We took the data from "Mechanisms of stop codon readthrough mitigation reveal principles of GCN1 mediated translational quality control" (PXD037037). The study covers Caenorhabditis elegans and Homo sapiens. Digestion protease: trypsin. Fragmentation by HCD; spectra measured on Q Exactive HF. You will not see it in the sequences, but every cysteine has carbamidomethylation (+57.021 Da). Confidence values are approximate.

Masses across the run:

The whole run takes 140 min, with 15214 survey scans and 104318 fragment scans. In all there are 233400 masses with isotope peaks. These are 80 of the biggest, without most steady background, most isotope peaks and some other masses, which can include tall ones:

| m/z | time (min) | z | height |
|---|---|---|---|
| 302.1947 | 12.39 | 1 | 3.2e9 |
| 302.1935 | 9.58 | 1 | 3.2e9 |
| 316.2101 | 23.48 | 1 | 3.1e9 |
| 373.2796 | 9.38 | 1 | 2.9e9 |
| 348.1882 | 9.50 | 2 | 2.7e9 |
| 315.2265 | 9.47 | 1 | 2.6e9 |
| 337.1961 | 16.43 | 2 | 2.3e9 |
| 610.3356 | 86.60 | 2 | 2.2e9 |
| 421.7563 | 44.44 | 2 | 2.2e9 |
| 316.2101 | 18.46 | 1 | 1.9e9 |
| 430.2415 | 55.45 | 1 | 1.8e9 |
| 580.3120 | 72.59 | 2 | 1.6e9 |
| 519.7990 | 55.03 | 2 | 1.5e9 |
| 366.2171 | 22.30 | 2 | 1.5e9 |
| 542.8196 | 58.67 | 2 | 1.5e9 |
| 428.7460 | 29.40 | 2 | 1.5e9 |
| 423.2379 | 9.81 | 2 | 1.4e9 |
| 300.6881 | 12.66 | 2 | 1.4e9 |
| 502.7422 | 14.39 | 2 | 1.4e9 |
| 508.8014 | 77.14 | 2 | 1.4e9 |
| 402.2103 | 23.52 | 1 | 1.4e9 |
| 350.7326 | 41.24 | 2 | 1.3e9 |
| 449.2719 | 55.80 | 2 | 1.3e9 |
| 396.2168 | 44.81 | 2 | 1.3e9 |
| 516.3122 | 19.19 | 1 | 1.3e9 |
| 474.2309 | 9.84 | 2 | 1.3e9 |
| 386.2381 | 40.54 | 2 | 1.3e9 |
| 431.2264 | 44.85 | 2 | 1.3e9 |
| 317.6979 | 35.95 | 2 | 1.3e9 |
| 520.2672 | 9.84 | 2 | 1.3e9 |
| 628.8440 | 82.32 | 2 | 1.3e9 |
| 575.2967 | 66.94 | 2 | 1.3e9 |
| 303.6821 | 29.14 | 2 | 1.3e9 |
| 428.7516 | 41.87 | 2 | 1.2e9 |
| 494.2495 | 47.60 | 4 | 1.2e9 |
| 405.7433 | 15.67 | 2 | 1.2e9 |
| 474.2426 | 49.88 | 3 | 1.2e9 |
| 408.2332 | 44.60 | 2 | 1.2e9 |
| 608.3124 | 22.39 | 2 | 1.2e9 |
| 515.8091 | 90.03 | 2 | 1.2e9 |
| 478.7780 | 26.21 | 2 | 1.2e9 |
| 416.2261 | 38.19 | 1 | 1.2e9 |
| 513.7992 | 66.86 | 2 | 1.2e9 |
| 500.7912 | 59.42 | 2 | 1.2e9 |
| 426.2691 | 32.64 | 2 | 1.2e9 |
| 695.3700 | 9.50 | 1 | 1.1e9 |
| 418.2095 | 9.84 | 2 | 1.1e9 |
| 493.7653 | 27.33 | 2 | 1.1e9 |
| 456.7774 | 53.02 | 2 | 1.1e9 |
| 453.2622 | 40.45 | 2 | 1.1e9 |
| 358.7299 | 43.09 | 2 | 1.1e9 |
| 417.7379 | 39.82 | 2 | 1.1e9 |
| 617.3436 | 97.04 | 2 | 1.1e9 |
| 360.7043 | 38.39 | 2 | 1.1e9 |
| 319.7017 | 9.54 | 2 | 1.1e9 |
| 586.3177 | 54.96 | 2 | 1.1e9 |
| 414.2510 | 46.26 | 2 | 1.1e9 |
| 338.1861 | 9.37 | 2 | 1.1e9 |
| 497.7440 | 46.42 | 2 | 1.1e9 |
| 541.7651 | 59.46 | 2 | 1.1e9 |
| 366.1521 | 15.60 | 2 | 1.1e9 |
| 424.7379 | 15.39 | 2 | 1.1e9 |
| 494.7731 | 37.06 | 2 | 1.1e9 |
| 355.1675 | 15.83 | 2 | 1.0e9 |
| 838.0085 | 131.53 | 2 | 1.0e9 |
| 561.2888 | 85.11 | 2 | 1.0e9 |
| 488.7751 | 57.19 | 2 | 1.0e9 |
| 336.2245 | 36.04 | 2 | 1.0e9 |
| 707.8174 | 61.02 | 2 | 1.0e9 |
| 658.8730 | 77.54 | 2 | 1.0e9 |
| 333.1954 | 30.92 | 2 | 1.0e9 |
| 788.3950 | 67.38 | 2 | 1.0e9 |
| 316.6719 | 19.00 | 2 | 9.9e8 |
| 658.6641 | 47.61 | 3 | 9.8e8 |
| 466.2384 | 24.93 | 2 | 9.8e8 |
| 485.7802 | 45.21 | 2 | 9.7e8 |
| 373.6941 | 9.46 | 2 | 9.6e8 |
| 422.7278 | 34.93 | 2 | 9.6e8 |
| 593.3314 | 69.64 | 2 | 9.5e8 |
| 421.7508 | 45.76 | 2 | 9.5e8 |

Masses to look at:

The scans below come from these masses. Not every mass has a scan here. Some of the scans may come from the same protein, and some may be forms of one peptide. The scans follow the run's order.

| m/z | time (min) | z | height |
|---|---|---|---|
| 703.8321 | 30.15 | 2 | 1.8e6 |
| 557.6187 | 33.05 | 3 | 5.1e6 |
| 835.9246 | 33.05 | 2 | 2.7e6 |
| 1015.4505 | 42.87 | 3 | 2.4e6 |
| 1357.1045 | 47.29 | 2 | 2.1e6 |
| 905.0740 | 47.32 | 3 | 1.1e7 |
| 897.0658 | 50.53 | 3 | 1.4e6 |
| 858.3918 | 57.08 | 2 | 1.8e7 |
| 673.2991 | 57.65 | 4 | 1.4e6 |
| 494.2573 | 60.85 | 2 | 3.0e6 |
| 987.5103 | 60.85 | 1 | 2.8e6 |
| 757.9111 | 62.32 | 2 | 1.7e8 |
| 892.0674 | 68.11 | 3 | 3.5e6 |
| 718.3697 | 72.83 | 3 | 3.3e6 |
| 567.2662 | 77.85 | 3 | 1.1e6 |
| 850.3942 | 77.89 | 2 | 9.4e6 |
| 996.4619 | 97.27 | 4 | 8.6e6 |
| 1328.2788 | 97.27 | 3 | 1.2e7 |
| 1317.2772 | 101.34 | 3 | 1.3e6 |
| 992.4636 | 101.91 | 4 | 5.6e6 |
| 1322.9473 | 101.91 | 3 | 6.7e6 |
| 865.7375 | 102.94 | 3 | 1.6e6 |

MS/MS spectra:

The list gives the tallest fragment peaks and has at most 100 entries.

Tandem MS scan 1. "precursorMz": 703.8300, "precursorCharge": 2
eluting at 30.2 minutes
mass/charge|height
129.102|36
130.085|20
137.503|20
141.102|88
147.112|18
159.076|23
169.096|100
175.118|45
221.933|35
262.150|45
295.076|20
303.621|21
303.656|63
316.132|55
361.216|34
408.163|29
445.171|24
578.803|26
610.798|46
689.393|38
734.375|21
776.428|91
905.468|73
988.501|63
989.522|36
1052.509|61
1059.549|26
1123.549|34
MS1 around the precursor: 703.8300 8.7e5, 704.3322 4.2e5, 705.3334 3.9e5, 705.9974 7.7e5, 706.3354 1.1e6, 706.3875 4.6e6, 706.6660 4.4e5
Interpretation: GEPAM(ox)ESSQIVSR [confident]
Fragment ions: 175.118 [y1], 262.150 [y2], 361.216 [y3], 689.393 [y6], 776.428 [y7], 905.468 [y8], 1052.509 [y9], 1123.549 [y10], 610.798 [y11²⁺], 988.501 [y9-CH4SO], 1059.549 [y10-CH4SO], 578.803 [y11-CH4SO²⁺], 159.076 [a2], 141.102 [internal PA-CO], 169.096 [internal PA], 316.132 [internal PAM(ox)]

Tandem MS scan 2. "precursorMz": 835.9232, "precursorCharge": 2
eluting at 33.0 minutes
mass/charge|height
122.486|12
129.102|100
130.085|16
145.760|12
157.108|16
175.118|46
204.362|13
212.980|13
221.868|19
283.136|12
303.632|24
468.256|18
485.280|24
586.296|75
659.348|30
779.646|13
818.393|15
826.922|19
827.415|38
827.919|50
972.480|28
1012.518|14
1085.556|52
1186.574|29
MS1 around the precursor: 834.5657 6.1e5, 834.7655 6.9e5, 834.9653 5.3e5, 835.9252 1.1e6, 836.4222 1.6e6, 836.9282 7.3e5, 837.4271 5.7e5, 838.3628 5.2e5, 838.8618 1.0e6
Interpretation: RVTNDISPESSPGVGR [probable]
Fragment ions: 175.118 [y1], 485.280 [y5], 659.348 [y7], 972.480 [y10], 1085.556 [y11], 586.296 [b5], 1012.518 [b9], 1186.574 [b11], 157.108 [y1-H2O], 468.256 [y5-NH3], 826.922 [prec-H2O²⁺], 827.415 [prec-NH3²⁺], 827.919 [prec-NH3²⁺ isotope]

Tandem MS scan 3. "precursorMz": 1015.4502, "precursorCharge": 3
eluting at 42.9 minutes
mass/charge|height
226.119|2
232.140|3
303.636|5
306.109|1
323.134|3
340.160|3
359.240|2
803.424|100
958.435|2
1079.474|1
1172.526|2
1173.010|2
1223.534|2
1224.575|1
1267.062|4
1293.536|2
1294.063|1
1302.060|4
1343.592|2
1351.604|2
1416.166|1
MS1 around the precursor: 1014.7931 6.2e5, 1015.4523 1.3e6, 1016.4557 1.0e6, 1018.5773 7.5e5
Interpretation: NPQVASTWNEVNSHSNAQCVSNNRDGR with an M+3 precursor [unlikely]; or NPQVASTWNEVNSHSNAQCVSNN(deam)RDGR with an M+2 precursor [unlikely]; or NPQVASTWNEVNSHSNAQCVSN(deam)NRDGR with an M+2 precursor [unlikely]; or NPQVASTWNEVN(deam)SHSNAQCVSNNRDGR with an M+2 precursor [unlikely]
Fragment ions for the leading candidate: 232.140 [y2], 1079.474 [y19²⁺], 1302.060 [y23²⁺], 1351.604 [y24²⁺], 340.160 [b3], 323.134 [b3-NH3]

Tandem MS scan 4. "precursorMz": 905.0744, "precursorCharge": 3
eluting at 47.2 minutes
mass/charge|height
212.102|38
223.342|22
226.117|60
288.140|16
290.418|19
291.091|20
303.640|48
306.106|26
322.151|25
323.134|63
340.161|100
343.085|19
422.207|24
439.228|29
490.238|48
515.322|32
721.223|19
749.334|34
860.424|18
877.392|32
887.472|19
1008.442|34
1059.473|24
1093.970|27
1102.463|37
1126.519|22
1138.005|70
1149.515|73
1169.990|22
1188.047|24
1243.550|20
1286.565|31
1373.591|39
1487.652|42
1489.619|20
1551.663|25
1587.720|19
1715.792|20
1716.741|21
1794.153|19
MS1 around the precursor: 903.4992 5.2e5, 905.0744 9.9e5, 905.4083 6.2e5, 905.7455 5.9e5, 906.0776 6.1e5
Interpretation: NPQVASTWNEVNSHSNAQCVSNNR [confident]
Fragment ions: 490.238 [y4], 749.334 [y6], 877.392 [y7], 1149.515 [y10], 1286.565 [y11], 1373.591 [y12], 1487.652 [y13], 1008.442 [y17²⁺], 1102.463 [y19²⁺], 1138.005 [y20²⁺], 212.102 [b2], 340.161 [b3], 439.228 [b4], 1093.970 [y19-NH3²⁺], 322.151 [b3-H2O], 323.134 [b3-NH3], 422.207 [b4-NH3], 226.117 [internal PQ]

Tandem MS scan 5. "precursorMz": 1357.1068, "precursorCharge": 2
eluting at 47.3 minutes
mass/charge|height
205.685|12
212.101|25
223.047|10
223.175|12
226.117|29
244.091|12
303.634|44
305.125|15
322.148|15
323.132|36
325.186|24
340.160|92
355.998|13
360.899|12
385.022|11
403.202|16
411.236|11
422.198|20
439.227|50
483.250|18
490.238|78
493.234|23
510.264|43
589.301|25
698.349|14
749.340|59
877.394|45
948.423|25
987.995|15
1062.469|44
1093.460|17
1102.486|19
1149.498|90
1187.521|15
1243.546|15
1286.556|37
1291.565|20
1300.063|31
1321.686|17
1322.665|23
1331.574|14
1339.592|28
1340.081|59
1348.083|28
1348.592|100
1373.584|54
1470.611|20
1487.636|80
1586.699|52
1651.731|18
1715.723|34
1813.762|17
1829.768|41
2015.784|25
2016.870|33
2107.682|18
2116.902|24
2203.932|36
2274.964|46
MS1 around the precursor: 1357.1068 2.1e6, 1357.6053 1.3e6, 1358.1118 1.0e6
Same neutral mass as scan 4, at another charge and at about the same time. The peaks in common include that scan's y4, y6, y7, y10, y11, y12, y13 and y19²⁺.
Interpretation: NPQVASTWNEVNSHSNAQCVSNNR [confident]
Fragment ions: 403.202 [y3], 490.238 [y4], 589.301 [y5], 749.340 [y6], 877.394 [y7], 948.423 [y8], 1062.469 [y9], 1149.498 [y10], 1286.556 [y11], 1373.584 [y12], 1487.636 [y13], 1586.699 [y14], 1715.723 [y15], 1829.768 [y16], 2116.902 [y18], 2203.932 [y19], 1102.486 [y19²⁺], 2274.964 [y20], 1187.521 [y21²⁺], 1300.063 [y23²⁺], 212.101 [b2], 340.160 [b3], 439.227 [b4], 510.264 [b5], 698.349 [b7], 1651.731 [b15], 1470.611 [y13-NH3], 1093.460 [y19-H2O²⁺], 1291.565 [y23-NH3²⁺], 322.148 [b3-H2O], 323.132 [b3-NH3], 422.198 [b4-NH3], 493.234 [b5-NH3], 1348.083 [prec-H2O²⁺], 1348.592 [prec-NH3²⁺], 226.117 [internal PQ], 244.091 [internal NE], 325.186 [internal PQV], 483.250 [internal PQVAS]

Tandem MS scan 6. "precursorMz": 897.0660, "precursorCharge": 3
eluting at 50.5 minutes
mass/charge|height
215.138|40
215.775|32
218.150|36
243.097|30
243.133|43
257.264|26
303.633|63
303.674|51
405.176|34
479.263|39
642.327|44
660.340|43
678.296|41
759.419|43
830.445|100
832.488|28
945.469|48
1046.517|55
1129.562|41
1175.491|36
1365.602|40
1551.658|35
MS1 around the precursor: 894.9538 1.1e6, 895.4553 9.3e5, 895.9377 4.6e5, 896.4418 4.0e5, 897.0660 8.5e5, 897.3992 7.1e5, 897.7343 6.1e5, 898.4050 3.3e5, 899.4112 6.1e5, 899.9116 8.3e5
Interpretation: ELVHYYEQTSDM(ox)MTDAVNENRK [possible]; or ELVHYYEQTSDMM(ox)TDAVNENRK [unlikely]
Fragment ions for the leading candidate: 660.340 [y5], 830.445 [y7], 945.469 [y8], 1046.517 [y9], 243.133 [b2], 479.263 [b4], 642.327 [b5], 1365.602 [b11], 215.138 [a2]

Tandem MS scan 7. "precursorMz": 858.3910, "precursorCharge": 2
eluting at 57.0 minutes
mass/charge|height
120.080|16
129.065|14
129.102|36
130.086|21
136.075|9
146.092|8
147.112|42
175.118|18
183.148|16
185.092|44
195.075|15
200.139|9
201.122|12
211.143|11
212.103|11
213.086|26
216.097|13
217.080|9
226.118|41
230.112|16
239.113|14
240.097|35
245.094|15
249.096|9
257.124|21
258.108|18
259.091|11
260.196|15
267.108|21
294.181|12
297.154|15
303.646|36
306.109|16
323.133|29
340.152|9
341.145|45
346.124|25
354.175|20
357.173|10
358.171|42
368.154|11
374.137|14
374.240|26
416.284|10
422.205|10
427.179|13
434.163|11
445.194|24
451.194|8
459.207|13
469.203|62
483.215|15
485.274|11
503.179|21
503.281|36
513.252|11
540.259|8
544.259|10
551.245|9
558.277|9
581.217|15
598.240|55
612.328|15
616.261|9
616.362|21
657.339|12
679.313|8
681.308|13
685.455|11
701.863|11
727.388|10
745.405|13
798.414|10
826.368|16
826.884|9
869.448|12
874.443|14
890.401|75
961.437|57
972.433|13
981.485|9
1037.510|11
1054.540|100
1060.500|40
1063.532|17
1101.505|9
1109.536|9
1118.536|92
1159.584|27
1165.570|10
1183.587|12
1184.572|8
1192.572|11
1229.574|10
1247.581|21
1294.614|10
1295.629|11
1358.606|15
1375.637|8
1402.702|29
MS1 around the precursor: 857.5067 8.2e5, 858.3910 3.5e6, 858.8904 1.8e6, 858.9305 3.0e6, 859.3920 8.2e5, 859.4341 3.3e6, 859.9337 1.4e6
Interpretation: DPQQEPM(ox)EEIENLK [confident]
Fragment ions: 147.112 [y1], 260.196 [y2], 374.240 [y3], 503.281 [y4], 616.362 [y5], 745.405 [y6], 874.443 [y7], 1118.536 [y9], 1247.581 [y10], 1375.637 [y11], 213.086 [b2], 341.145 [b3], 469.203 [b4], 598.240 [b5], 129.102 [y1-H2O], 130.086 [y1-NH3], 485.274 [y4-H2O], 1054.540 [y9-CH4SO], 1101.505 [y9-NH3], 1183.587 [y10-CH4SO], 1229.574 [y10-H2O], 1358.606 [y11-NH3], 679.313 [y11-H2O²⁺], 195.075 [b2-H2O], 323.133 [b3-H2O], 451.194 [b4-H2O], 581.217 [b5-NH3], 185.092 [a2], 354.175 [internal PQQ], 357.173 [internal IEN], 374.137 [internal EPM(ox)], 483.215 [internal PQQE], 503.179 [internal EPM(ox)E], 616.261 [internal PM(ox)EEI]

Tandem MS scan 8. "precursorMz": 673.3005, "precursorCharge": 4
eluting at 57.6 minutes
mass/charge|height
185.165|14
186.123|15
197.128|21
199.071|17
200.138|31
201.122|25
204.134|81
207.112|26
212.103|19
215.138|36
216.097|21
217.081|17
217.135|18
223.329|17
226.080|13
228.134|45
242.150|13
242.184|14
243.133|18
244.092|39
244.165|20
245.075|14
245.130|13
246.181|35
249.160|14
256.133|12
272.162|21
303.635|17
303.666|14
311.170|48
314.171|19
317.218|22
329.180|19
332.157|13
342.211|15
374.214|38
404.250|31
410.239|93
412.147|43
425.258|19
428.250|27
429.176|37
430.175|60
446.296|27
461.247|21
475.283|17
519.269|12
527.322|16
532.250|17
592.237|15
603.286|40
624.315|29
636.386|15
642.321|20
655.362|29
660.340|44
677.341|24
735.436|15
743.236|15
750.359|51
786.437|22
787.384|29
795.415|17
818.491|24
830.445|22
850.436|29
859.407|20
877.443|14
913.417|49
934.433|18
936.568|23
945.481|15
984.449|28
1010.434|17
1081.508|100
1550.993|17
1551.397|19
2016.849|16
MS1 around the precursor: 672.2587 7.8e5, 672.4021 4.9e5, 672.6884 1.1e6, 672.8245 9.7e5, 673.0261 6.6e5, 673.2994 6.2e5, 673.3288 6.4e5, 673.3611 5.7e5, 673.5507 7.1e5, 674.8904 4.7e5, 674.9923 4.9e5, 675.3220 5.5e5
Interpretation: ELVHYYEQTSDMM(ox)TDAVNENRK with an M+1 precursor [possible]; or ELVHYYEQTSDM(ox)MTDAVNENRK with an M+1 precursor [possible]
Fragment ions for the leading candidate: 660.340 [y5], 830.445 [y7], 243.133 [b2], 642.321 [b5], 934.433 [b7], 461.247 [b4-H2O], 624.315 [b5-H2O], 215.138 [a2]

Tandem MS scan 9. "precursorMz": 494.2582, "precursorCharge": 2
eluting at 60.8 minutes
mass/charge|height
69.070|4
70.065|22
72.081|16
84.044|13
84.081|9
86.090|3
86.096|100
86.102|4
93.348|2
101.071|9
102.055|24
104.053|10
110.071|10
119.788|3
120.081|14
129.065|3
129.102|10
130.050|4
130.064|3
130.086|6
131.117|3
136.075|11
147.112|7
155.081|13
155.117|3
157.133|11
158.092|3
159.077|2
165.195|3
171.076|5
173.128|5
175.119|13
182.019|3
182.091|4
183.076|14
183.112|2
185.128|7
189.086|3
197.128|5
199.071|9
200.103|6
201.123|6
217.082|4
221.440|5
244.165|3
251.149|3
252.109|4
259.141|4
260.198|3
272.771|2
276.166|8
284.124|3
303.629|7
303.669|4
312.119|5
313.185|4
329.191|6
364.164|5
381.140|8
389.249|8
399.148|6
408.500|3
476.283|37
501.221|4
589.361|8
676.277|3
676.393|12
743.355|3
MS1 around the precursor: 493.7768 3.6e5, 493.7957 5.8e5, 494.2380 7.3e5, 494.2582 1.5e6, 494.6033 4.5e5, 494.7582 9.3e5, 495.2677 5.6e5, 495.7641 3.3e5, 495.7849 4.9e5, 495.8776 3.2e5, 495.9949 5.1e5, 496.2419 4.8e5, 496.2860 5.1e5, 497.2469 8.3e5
Interpretation: (pyro)-QAESLSLTR [confident]
Fragment ions: 175.119 [y1], 276.166 [y2], 389.249 [y3], 476.283 [y4], 589.361 [y5], 676.393 [y6], 183.076 [b2], 312.119 [b3], 399.148 [b4], 158.092 [y1-NH3], 259.141 [y2-NH3], 381.140 [b4-H2O], 84.044 [a1], 155.081 [a2], 284.124 [a3], 173.128 [internal SL-CO], 183.112 [internal SL-H2O], 189.086 [internal ES-CO], 199.071 [internal ES-H2O], 201.123 [internal SL], 217.082 [internal ES], 86.096 [immonium L/I], 101.071 [immonium Q], 102.055 [immonium E]

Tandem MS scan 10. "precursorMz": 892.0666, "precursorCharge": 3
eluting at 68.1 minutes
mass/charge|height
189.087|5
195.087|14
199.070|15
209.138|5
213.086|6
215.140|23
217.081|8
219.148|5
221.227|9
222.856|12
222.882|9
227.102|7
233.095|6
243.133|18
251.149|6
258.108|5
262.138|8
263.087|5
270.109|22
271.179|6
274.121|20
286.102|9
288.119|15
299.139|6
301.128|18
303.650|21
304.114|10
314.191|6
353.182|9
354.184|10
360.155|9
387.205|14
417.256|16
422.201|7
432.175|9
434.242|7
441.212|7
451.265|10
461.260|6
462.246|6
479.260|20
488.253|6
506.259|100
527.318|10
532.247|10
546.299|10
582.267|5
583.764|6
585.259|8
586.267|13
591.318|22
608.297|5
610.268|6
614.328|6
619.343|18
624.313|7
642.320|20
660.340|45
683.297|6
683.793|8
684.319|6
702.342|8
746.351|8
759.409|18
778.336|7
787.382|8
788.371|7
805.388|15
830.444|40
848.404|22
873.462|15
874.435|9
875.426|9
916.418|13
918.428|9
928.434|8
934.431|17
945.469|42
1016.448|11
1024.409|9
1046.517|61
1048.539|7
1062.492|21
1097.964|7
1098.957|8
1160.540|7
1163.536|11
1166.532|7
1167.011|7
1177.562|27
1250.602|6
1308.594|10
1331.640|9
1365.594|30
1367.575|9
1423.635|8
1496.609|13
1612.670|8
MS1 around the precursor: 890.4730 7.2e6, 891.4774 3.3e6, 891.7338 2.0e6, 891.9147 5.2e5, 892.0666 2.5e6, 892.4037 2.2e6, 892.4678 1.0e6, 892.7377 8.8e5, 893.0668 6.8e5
Interpretation: ELVHYYEQTSDMMTDAVNENRK with an M+1 precursor [confident]
Fragment ions: 417.256 [y3], 546.299 [y4], 660.340 [y5], 759.409 [y6], 830.444 [y7], 945.469 [y8], 1046.517 [y9], 1177.562 [y10], 1308.594 [y11], 1423.635 [y12], 1016.448 [y17²⁺], 1097.964 [y18²⁺], 243.133 [b2], 479.260 [b4], 642.320 [b5], 805.388 [b6], 934.431 [b7], 1062.492 [b8], 1163.536 [b9], 582.267 [b9²⁺], 1365.594 [b11], 683.297 [b11²⁺], 1496.609 [b12], 928.434 [y8-NH3], 1160.540 [y10-NH3], 624.313 [b5-H2O], 787.382 [b6-H2O], 916.418 [b7-H2O], 215.140 [a2], 451.265 [a4], 614.328 [a5], 189.087 [internal TS], 199.070 [internal TD-H2O], 217.081 [internal TD], 233.095 [internal MT], 258.108 [internal EQ], 263.087 [internal MM], 270.109 [internal TDA-H2O], 286.102 [internal TSD-H2O], 288.119 [internal TDA], 301.128 [internal HY], 304.114 [internal TSD], 683.793 [b11²⁺ isotope]

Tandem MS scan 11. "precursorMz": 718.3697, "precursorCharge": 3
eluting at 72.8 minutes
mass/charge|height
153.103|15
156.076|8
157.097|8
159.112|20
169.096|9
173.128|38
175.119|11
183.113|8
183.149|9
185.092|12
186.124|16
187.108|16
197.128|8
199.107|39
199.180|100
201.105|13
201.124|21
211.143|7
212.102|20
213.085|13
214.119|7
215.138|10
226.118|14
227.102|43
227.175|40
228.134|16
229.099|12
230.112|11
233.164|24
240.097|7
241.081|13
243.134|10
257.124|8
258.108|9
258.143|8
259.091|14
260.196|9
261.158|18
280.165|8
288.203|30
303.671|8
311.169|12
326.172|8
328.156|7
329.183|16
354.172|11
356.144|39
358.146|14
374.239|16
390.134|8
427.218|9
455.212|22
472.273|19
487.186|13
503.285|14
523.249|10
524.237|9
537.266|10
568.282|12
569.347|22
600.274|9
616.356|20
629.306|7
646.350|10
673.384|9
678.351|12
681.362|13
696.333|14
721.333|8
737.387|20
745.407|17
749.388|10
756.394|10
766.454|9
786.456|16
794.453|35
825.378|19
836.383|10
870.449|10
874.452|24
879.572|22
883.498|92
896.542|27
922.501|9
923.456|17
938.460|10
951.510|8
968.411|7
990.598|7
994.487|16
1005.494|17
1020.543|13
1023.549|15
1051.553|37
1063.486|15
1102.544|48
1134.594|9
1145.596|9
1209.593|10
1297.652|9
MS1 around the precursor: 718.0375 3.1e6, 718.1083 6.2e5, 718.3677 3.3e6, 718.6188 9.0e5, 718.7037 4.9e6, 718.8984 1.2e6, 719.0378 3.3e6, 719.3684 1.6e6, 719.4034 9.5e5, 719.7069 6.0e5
Against scan 7, this peptide measures about 437.32 Da heavier. Recurring here: scan 7's y2, y3, y4, y5, y6 and y7.
Interpretation: ILARDPQQEPMEEIENLK [confident]
Fragment ions: 260.196 [y2], 374.239 [y3], 503.285 [y4], 616.356 [y5], 745.407 [y6], 874.452 [y7], 1005.494 [y8], 1102.544 [y9], 227.175 [b2], 569.347 [b5], 794.453 [b7], 922.501 [b8], 1051.553 [b9], 696.333 [b12-NH3²⁺], 938.460 [b16-H2O²⁺], 199.180 [a2], 766.454 [a7], 358.146 [internal EPM], 390.134 [internal MEE], 487.186 [internal EPME]

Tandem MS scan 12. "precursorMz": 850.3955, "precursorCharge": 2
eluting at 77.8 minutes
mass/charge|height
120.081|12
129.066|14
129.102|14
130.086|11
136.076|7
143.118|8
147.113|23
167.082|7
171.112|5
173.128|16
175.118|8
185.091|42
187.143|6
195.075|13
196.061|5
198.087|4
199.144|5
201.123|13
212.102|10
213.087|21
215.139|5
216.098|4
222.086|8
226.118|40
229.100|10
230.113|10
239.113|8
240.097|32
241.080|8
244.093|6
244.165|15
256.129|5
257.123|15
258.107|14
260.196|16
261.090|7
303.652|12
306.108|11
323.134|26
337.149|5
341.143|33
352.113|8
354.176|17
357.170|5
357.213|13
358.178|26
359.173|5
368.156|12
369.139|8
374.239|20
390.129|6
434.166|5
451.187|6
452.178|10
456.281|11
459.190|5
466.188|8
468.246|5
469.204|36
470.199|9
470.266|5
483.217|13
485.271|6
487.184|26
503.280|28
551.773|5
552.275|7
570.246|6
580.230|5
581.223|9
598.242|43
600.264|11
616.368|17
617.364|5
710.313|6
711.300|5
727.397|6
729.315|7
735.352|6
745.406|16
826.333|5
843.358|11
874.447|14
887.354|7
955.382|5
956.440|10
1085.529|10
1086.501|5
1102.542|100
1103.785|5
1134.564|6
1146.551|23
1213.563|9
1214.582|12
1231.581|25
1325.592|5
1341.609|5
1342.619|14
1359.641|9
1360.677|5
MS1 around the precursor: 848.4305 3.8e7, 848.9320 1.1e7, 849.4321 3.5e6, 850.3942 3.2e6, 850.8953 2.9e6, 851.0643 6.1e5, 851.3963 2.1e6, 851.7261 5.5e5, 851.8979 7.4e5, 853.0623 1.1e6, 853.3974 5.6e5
Compared with scan 7, the neutral mass is about 15.99 Da lighter. Recurring here: that scan's b5, y1, y2, y3, y4, y5, y6 and y7. Moved by the same mass: scan 7's y9 to 1102.542, y10 to 1231.581, y11 to 1359.641.
Interpretation: DPQQEPMEEIENLK [confident]
Fragment ions: 147.113 [y1], 260.196 [y2], 374.239 [y3], 503.280 [y4], 616.368 [y5], 745.406 [y6], 874.447 [y7], 1102.542 [y9], 551.773 [y9²⁺], 1231.581 [y10], 1359.641 [y11], 213.087 [b2], 341.143 [b3], 469.204 [b4], 598.242 [b5], 826.333 [b7], 955.382 [b8], 129.102 [y1-H2O], 130.086 [y1-NH3], 357.213 [y3-NH3], 485.271 [y4-H2O], 727.397 [y6-H2O], 1085.529 [y9-NH3], 1213.563 [y10-H2O], 1342.619 [y11-NH3], 735.352 [y12-H2O²⁺], 195.075 [b2-H2O], 323.134 [b3-H2O], 451.187 [b4-H2O], 452.178 [b4-NH3], 580.230 [b5-H2O], 581.223 [b5-NH3], 185.091 [a2], 570.246 [a5], 216.098 [internal EN-CO], 226.118 [internal PQ], 229.100 [internal PM], 230.113 [internal QE-CO], 240.097 [internal QE-H2O], 244.093 [internal EN], 257.123 [internal QQ], 258.107 [internal QE], 261.090 [internal ME], 354.176 [internal PQQ], 390.129 [internal MEE], 483.217 [internal PQQE], 487.184 [internal EPME], 600.264 [internal PMEEI], 729.315 [internal PMEEIE], 552.275 [y9²⁺ isotope]

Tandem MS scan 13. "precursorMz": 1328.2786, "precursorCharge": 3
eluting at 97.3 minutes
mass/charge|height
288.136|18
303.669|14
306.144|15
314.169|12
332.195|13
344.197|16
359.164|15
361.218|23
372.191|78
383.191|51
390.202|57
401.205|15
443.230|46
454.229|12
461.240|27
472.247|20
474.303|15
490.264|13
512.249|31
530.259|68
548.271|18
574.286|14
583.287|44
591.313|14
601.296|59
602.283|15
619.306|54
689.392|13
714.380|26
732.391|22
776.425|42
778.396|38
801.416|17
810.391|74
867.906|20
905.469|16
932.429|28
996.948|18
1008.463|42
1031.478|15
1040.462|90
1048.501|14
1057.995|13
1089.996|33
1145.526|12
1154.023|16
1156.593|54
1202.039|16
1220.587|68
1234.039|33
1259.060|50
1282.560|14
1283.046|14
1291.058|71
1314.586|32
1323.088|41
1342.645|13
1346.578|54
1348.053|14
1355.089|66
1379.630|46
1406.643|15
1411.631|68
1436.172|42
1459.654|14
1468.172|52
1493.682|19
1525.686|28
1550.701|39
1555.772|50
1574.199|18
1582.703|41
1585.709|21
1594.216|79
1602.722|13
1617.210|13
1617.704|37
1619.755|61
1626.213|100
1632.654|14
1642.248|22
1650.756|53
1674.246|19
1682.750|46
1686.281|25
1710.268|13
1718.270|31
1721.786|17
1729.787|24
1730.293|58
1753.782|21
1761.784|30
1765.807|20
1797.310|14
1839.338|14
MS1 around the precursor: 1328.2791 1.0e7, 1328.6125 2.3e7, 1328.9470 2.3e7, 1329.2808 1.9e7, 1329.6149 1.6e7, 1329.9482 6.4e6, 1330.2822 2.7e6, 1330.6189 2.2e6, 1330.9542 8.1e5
Against scan 1, this peptide measures about 2576.17 Da heavier. The peaks in common include scan 1's y3, y6, y7 and y8.
Interpretation: ELFASALSNDLLQNCQVSEEDGRGEPAM(ox)ESSQIVSR [confident]
Fragment ions: 361.218 [y3], 474.303 [y4], 689.392 [y6], 776.425 [y7], 905.469 [y8], 1220.587 [y11], 1406.643 [y13], 1619.755 [y15], 810.391 [y15²⁺], 867.906 [y16²⁺], 932.429 [y17²⁺], 996.948 [y18²⁺], 1040.462 [y19²⁺], 1089.996 [y20²⁺], 1154.023 [y21²⁺], 1234.039 [y22²⁺], 1291.058 [y23²⁺], 1355.089 [y24²⁺], 1411.631 [y25²⁺], 1468.172 [y26²⁺], 1525.686 [y27²⁺], 1582.703 [y28²⁺], 1626.213 [y29²⁺], 1682.750 [y30²⁺], 1718.270 [y31²⁺], 1761.784 [y32²⁺], 1797.310 [y33²⁺], 390.202 [b3], 461.240 [b4], 548.271 [b5], 619.306 [b6], 732.391 [b7], 1048.501 [b10], 344.197 [y3-NH3], 1156.593 [y11-CH4SO], 602.283 [y11-NH3²⁺], 1342.645 [y13-CH4SO], 1555.772 [y15-CH4SO], 1602.722 [y15-NH3], 778.396 [y15-CH4SO²⁺], 1008.463 [y19-CH4SO²⁺], 1057.995 [y20-CH4SO²⁺], 1145.526 [y21-NH3²⁺], 1202.039 [y22-CH4SO²⁺], 1259.060 [y23-CH4SO²⁺], 1282.560 [y23-NH3²⁺], 1323.088 [y24-CH4SO²⁺], 1346.578 [y24-NH3²⁺], 1379.630 [y25-CH4SO²⁺], 1436.172 [y26-CH4SO²⁺], 1459.654 [y26-NH3²⁺], 1493.682 [y27-CH4SO²⁺], 1550.701 [y28-CH4SO²⁺], 1574.199 [y28-NH3²⁺], 1594.216 [y29-CH4SO²⁺], 1617.210 [y29-H2O²⁺], 1617.704 [y29-NH3²⁺], 1650.756 [y30-CH4SO²⁺], 1674.246 [y30-NH3²⁺], 1686.281 [y31-CH4SO²⁺], 372.191 [b3-H2O], 443.230 [b4-H2O], 530.259 [b5-H2O], 601.296 [b6-H2O], 714.380 [b7-H2O], 801.416 [b8-H2O], 1031.478 [b10-NH3], 591.313 [a6], 306.144 [internal FAS], 332.195 [internal LFA]

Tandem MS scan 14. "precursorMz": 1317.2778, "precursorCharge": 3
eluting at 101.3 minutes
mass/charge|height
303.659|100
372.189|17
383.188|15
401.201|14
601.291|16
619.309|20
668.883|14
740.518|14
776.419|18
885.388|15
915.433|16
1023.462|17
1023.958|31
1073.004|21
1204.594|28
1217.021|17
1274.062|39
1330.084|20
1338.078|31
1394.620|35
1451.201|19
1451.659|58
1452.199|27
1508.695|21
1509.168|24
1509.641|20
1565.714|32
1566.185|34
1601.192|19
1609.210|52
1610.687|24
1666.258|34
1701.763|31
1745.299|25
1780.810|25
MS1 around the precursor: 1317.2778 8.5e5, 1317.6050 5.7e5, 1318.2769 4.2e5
Interpretation: none found

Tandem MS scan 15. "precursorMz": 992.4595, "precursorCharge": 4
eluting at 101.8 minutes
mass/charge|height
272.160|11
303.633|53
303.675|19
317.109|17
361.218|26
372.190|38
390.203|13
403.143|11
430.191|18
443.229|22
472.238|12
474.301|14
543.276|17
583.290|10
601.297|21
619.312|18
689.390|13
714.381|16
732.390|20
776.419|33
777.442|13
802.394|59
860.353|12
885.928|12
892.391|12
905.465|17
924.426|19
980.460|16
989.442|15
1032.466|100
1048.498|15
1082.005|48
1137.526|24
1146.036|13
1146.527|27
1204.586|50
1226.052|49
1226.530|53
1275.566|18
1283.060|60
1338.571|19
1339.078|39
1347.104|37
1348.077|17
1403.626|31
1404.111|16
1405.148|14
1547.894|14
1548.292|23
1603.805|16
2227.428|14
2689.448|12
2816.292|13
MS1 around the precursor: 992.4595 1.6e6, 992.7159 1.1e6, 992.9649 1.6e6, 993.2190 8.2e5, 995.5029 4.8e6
Compared with scan 13, the neutral mass is about 16.01 Da lighter. Shared peaks include scan 13's b6, b7, b10, y3, y4, y6, y7 and y8. Moved by the same mass, divided by the ion's charge: scan 13's y11 to 1204.586, y15²⁺ to 802.394, y17²⁺ to 924.426, y19²⁺ to 1032.466, y20²⁺ to 1082.005.
Interpretation: ELFASALSNDLLQNCQVSEEDGRGEPAMESSQIVSR [confident]
Fragment ions: 361.218 [y3], 474.301 [y4], 689.390 [y6], 776.419 [y7], 905.465 [y8], 1204.586 [y11], 1603.805 [y15], 802.394 [y15²⁺], 924.426 [y17²⁺], 1032.466 [y19²⁺], 1082.005 [y20²⁺], 1146.036 [y21²⁺], 1226.052 [y22²⁺], 1283.060 [y23²⁺], 1347.104 [y24²⁺], 1403.626 [y25²⁺], 390.203 [b3], 619.312 [b6], 732.390 [b7], 1048.498 [b10], 1137.526 [y21-NH3²⁺], 1338.571 [y24-NH3²⁺], 372.190 [b3-H2O], 443.229 [b4-H2O], 601.297 [b6-H2O], 714.381 [b7-H2O], 272.160 [internal SAL], 317.109 [internal SND], 430.191 [internal LSND], 1339.078 [y24-NH3²⁺ isotope]

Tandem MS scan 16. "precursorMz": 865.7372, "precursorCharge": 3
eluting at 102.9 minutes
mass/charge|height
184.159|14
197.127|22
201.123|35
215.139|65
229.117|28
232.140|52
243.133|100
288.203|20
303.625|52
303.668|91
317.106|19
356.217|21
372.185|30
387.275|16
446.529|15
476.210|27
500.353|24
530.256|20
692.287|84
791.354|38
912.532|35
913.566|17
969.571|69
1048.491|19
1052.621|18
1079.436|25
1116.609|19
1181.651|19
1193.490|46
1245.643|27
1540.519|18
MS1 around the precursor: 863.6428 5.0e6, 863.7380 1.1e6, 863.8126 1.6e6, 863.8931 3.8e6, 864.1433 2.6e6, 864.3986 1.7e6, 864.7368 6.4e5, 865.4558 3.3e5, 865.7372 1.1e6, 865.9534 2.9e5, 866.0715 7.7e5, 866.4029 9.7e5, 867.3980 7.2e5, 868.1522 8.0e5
Interpretation: ELFASALSNDLLQNCQVSEEDGR [probable]
Fragment ions: 232.140 [y2], 476.210 [y4], 692.287 [y6], 791.354 [y7], 1079.436 [y9], 1193.490 [y10], 243.133 [b2], 1048.491 [b10], 372.185 [b3-H2O], 530.256 [b5-H2O], 215.139 [a2], 201.123 [internal LS], 229.117 [internal DL], 317.106 [internal SND]
Looks chimeric with: IELEEM(ox)GPSLDLVLR, charge 2, m/z 865.45; its peaks: 288.203 [y2], 356.217 [b3], 500.353 [y4], 969.571 [y9], 1116.609 [y10], 1245.643 [y11]

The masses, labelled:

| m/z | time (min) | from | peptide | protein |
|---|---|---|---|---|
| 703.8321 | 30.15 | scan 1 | GEPAM(ox)ESSQIVSR | PCM1 |
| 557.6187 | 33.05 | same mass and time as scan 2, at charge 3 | RVTNDISPESSPGVGR | PCM1 |
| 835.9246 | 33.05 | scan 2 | RVTNDISPESSPGVGR | PCM1 |
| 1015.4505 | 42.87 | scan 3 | NPQVASTWNEVNSHSNAQCVSNNRDGR with an M+3 precursor (only a guess) | PCM1, if the peptide is right |
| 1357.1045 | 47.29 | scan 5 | NPQVASTWNEVNSHSNAQCVSNNR | PCM1 |
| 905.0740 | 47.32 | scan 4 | NPQVASTWNEVNSHSNAQCVSNNR | PCM1 |
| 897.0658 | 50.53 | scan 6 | ELVHYYEQTSDM(ox)MTDAVNENRK (site uncertain) | PCM1 |
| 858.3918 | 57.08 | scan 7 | DPQQEPM(ox)EEIENLK | PCM1 |
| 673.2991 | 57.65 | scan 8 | ELVHYYEQTSDMM(ox)TDAVNENRK with an M+1 precursor (site uncertain) | PCM1 |
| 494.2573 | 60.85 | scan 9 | (pyro)-QAESLSLTR | PCM1 |
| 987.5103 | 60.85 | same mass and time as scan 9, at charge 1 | (pyro)-QAESLSLTR | PCM1 |
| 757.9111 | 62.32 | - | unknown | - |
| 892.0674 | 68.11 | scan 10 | ELVHYYEQTSDMMTDAVNENRK with an M+1 precursor | PCM1 |
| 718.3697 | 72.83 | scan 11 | ILARDPQQEPMEEIENLK | PCM1 |
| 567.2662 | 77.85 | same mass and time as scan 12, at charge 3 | DPQQEPMEEIENLK | PCM1 |
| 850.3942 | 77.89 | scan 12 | DPQQEPMEEIENLK | PCM1 |
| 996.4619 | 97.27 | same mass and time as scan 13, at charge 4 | ELFASALSNDLLQNCQVSEEDGRGEPAM(ox)ESSQIVSR | PCM1 |
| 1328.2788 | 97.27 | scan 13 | ELFASALSNDLLQNCQVSEEDGRGEPAM(ox)ESSQIVSR | PCM1 |
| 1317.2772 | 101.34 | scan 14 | unknown | - |
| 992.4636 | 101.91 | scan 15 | ELFASALSNDLLQNCQVSEEDGRGEPAMESSQIVSR | PCM1 |
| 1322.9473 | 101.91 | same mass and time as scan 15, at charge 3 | ELFASALSNDLLQNCQVSEEDGRGEPAMESSQIVSR | PCM1 |
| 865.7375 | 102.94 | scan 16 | ELFASALSNDLLQNCQVSEEDGR | PCM1 |

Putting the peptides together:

- Scans 1, 2, 4, 5, 6, 7, 8, 9, 10, 11, 12, 13, 15 and 16: 9 peptides of Pericentriolar material 1 protein (PCM1, Q15154, Homo sapiens). These scans cover residues 59-74, 173-208, 260-277, 367-375, 505-526 and 550-573 of its 2024 residues. Scan 3 may belong here too.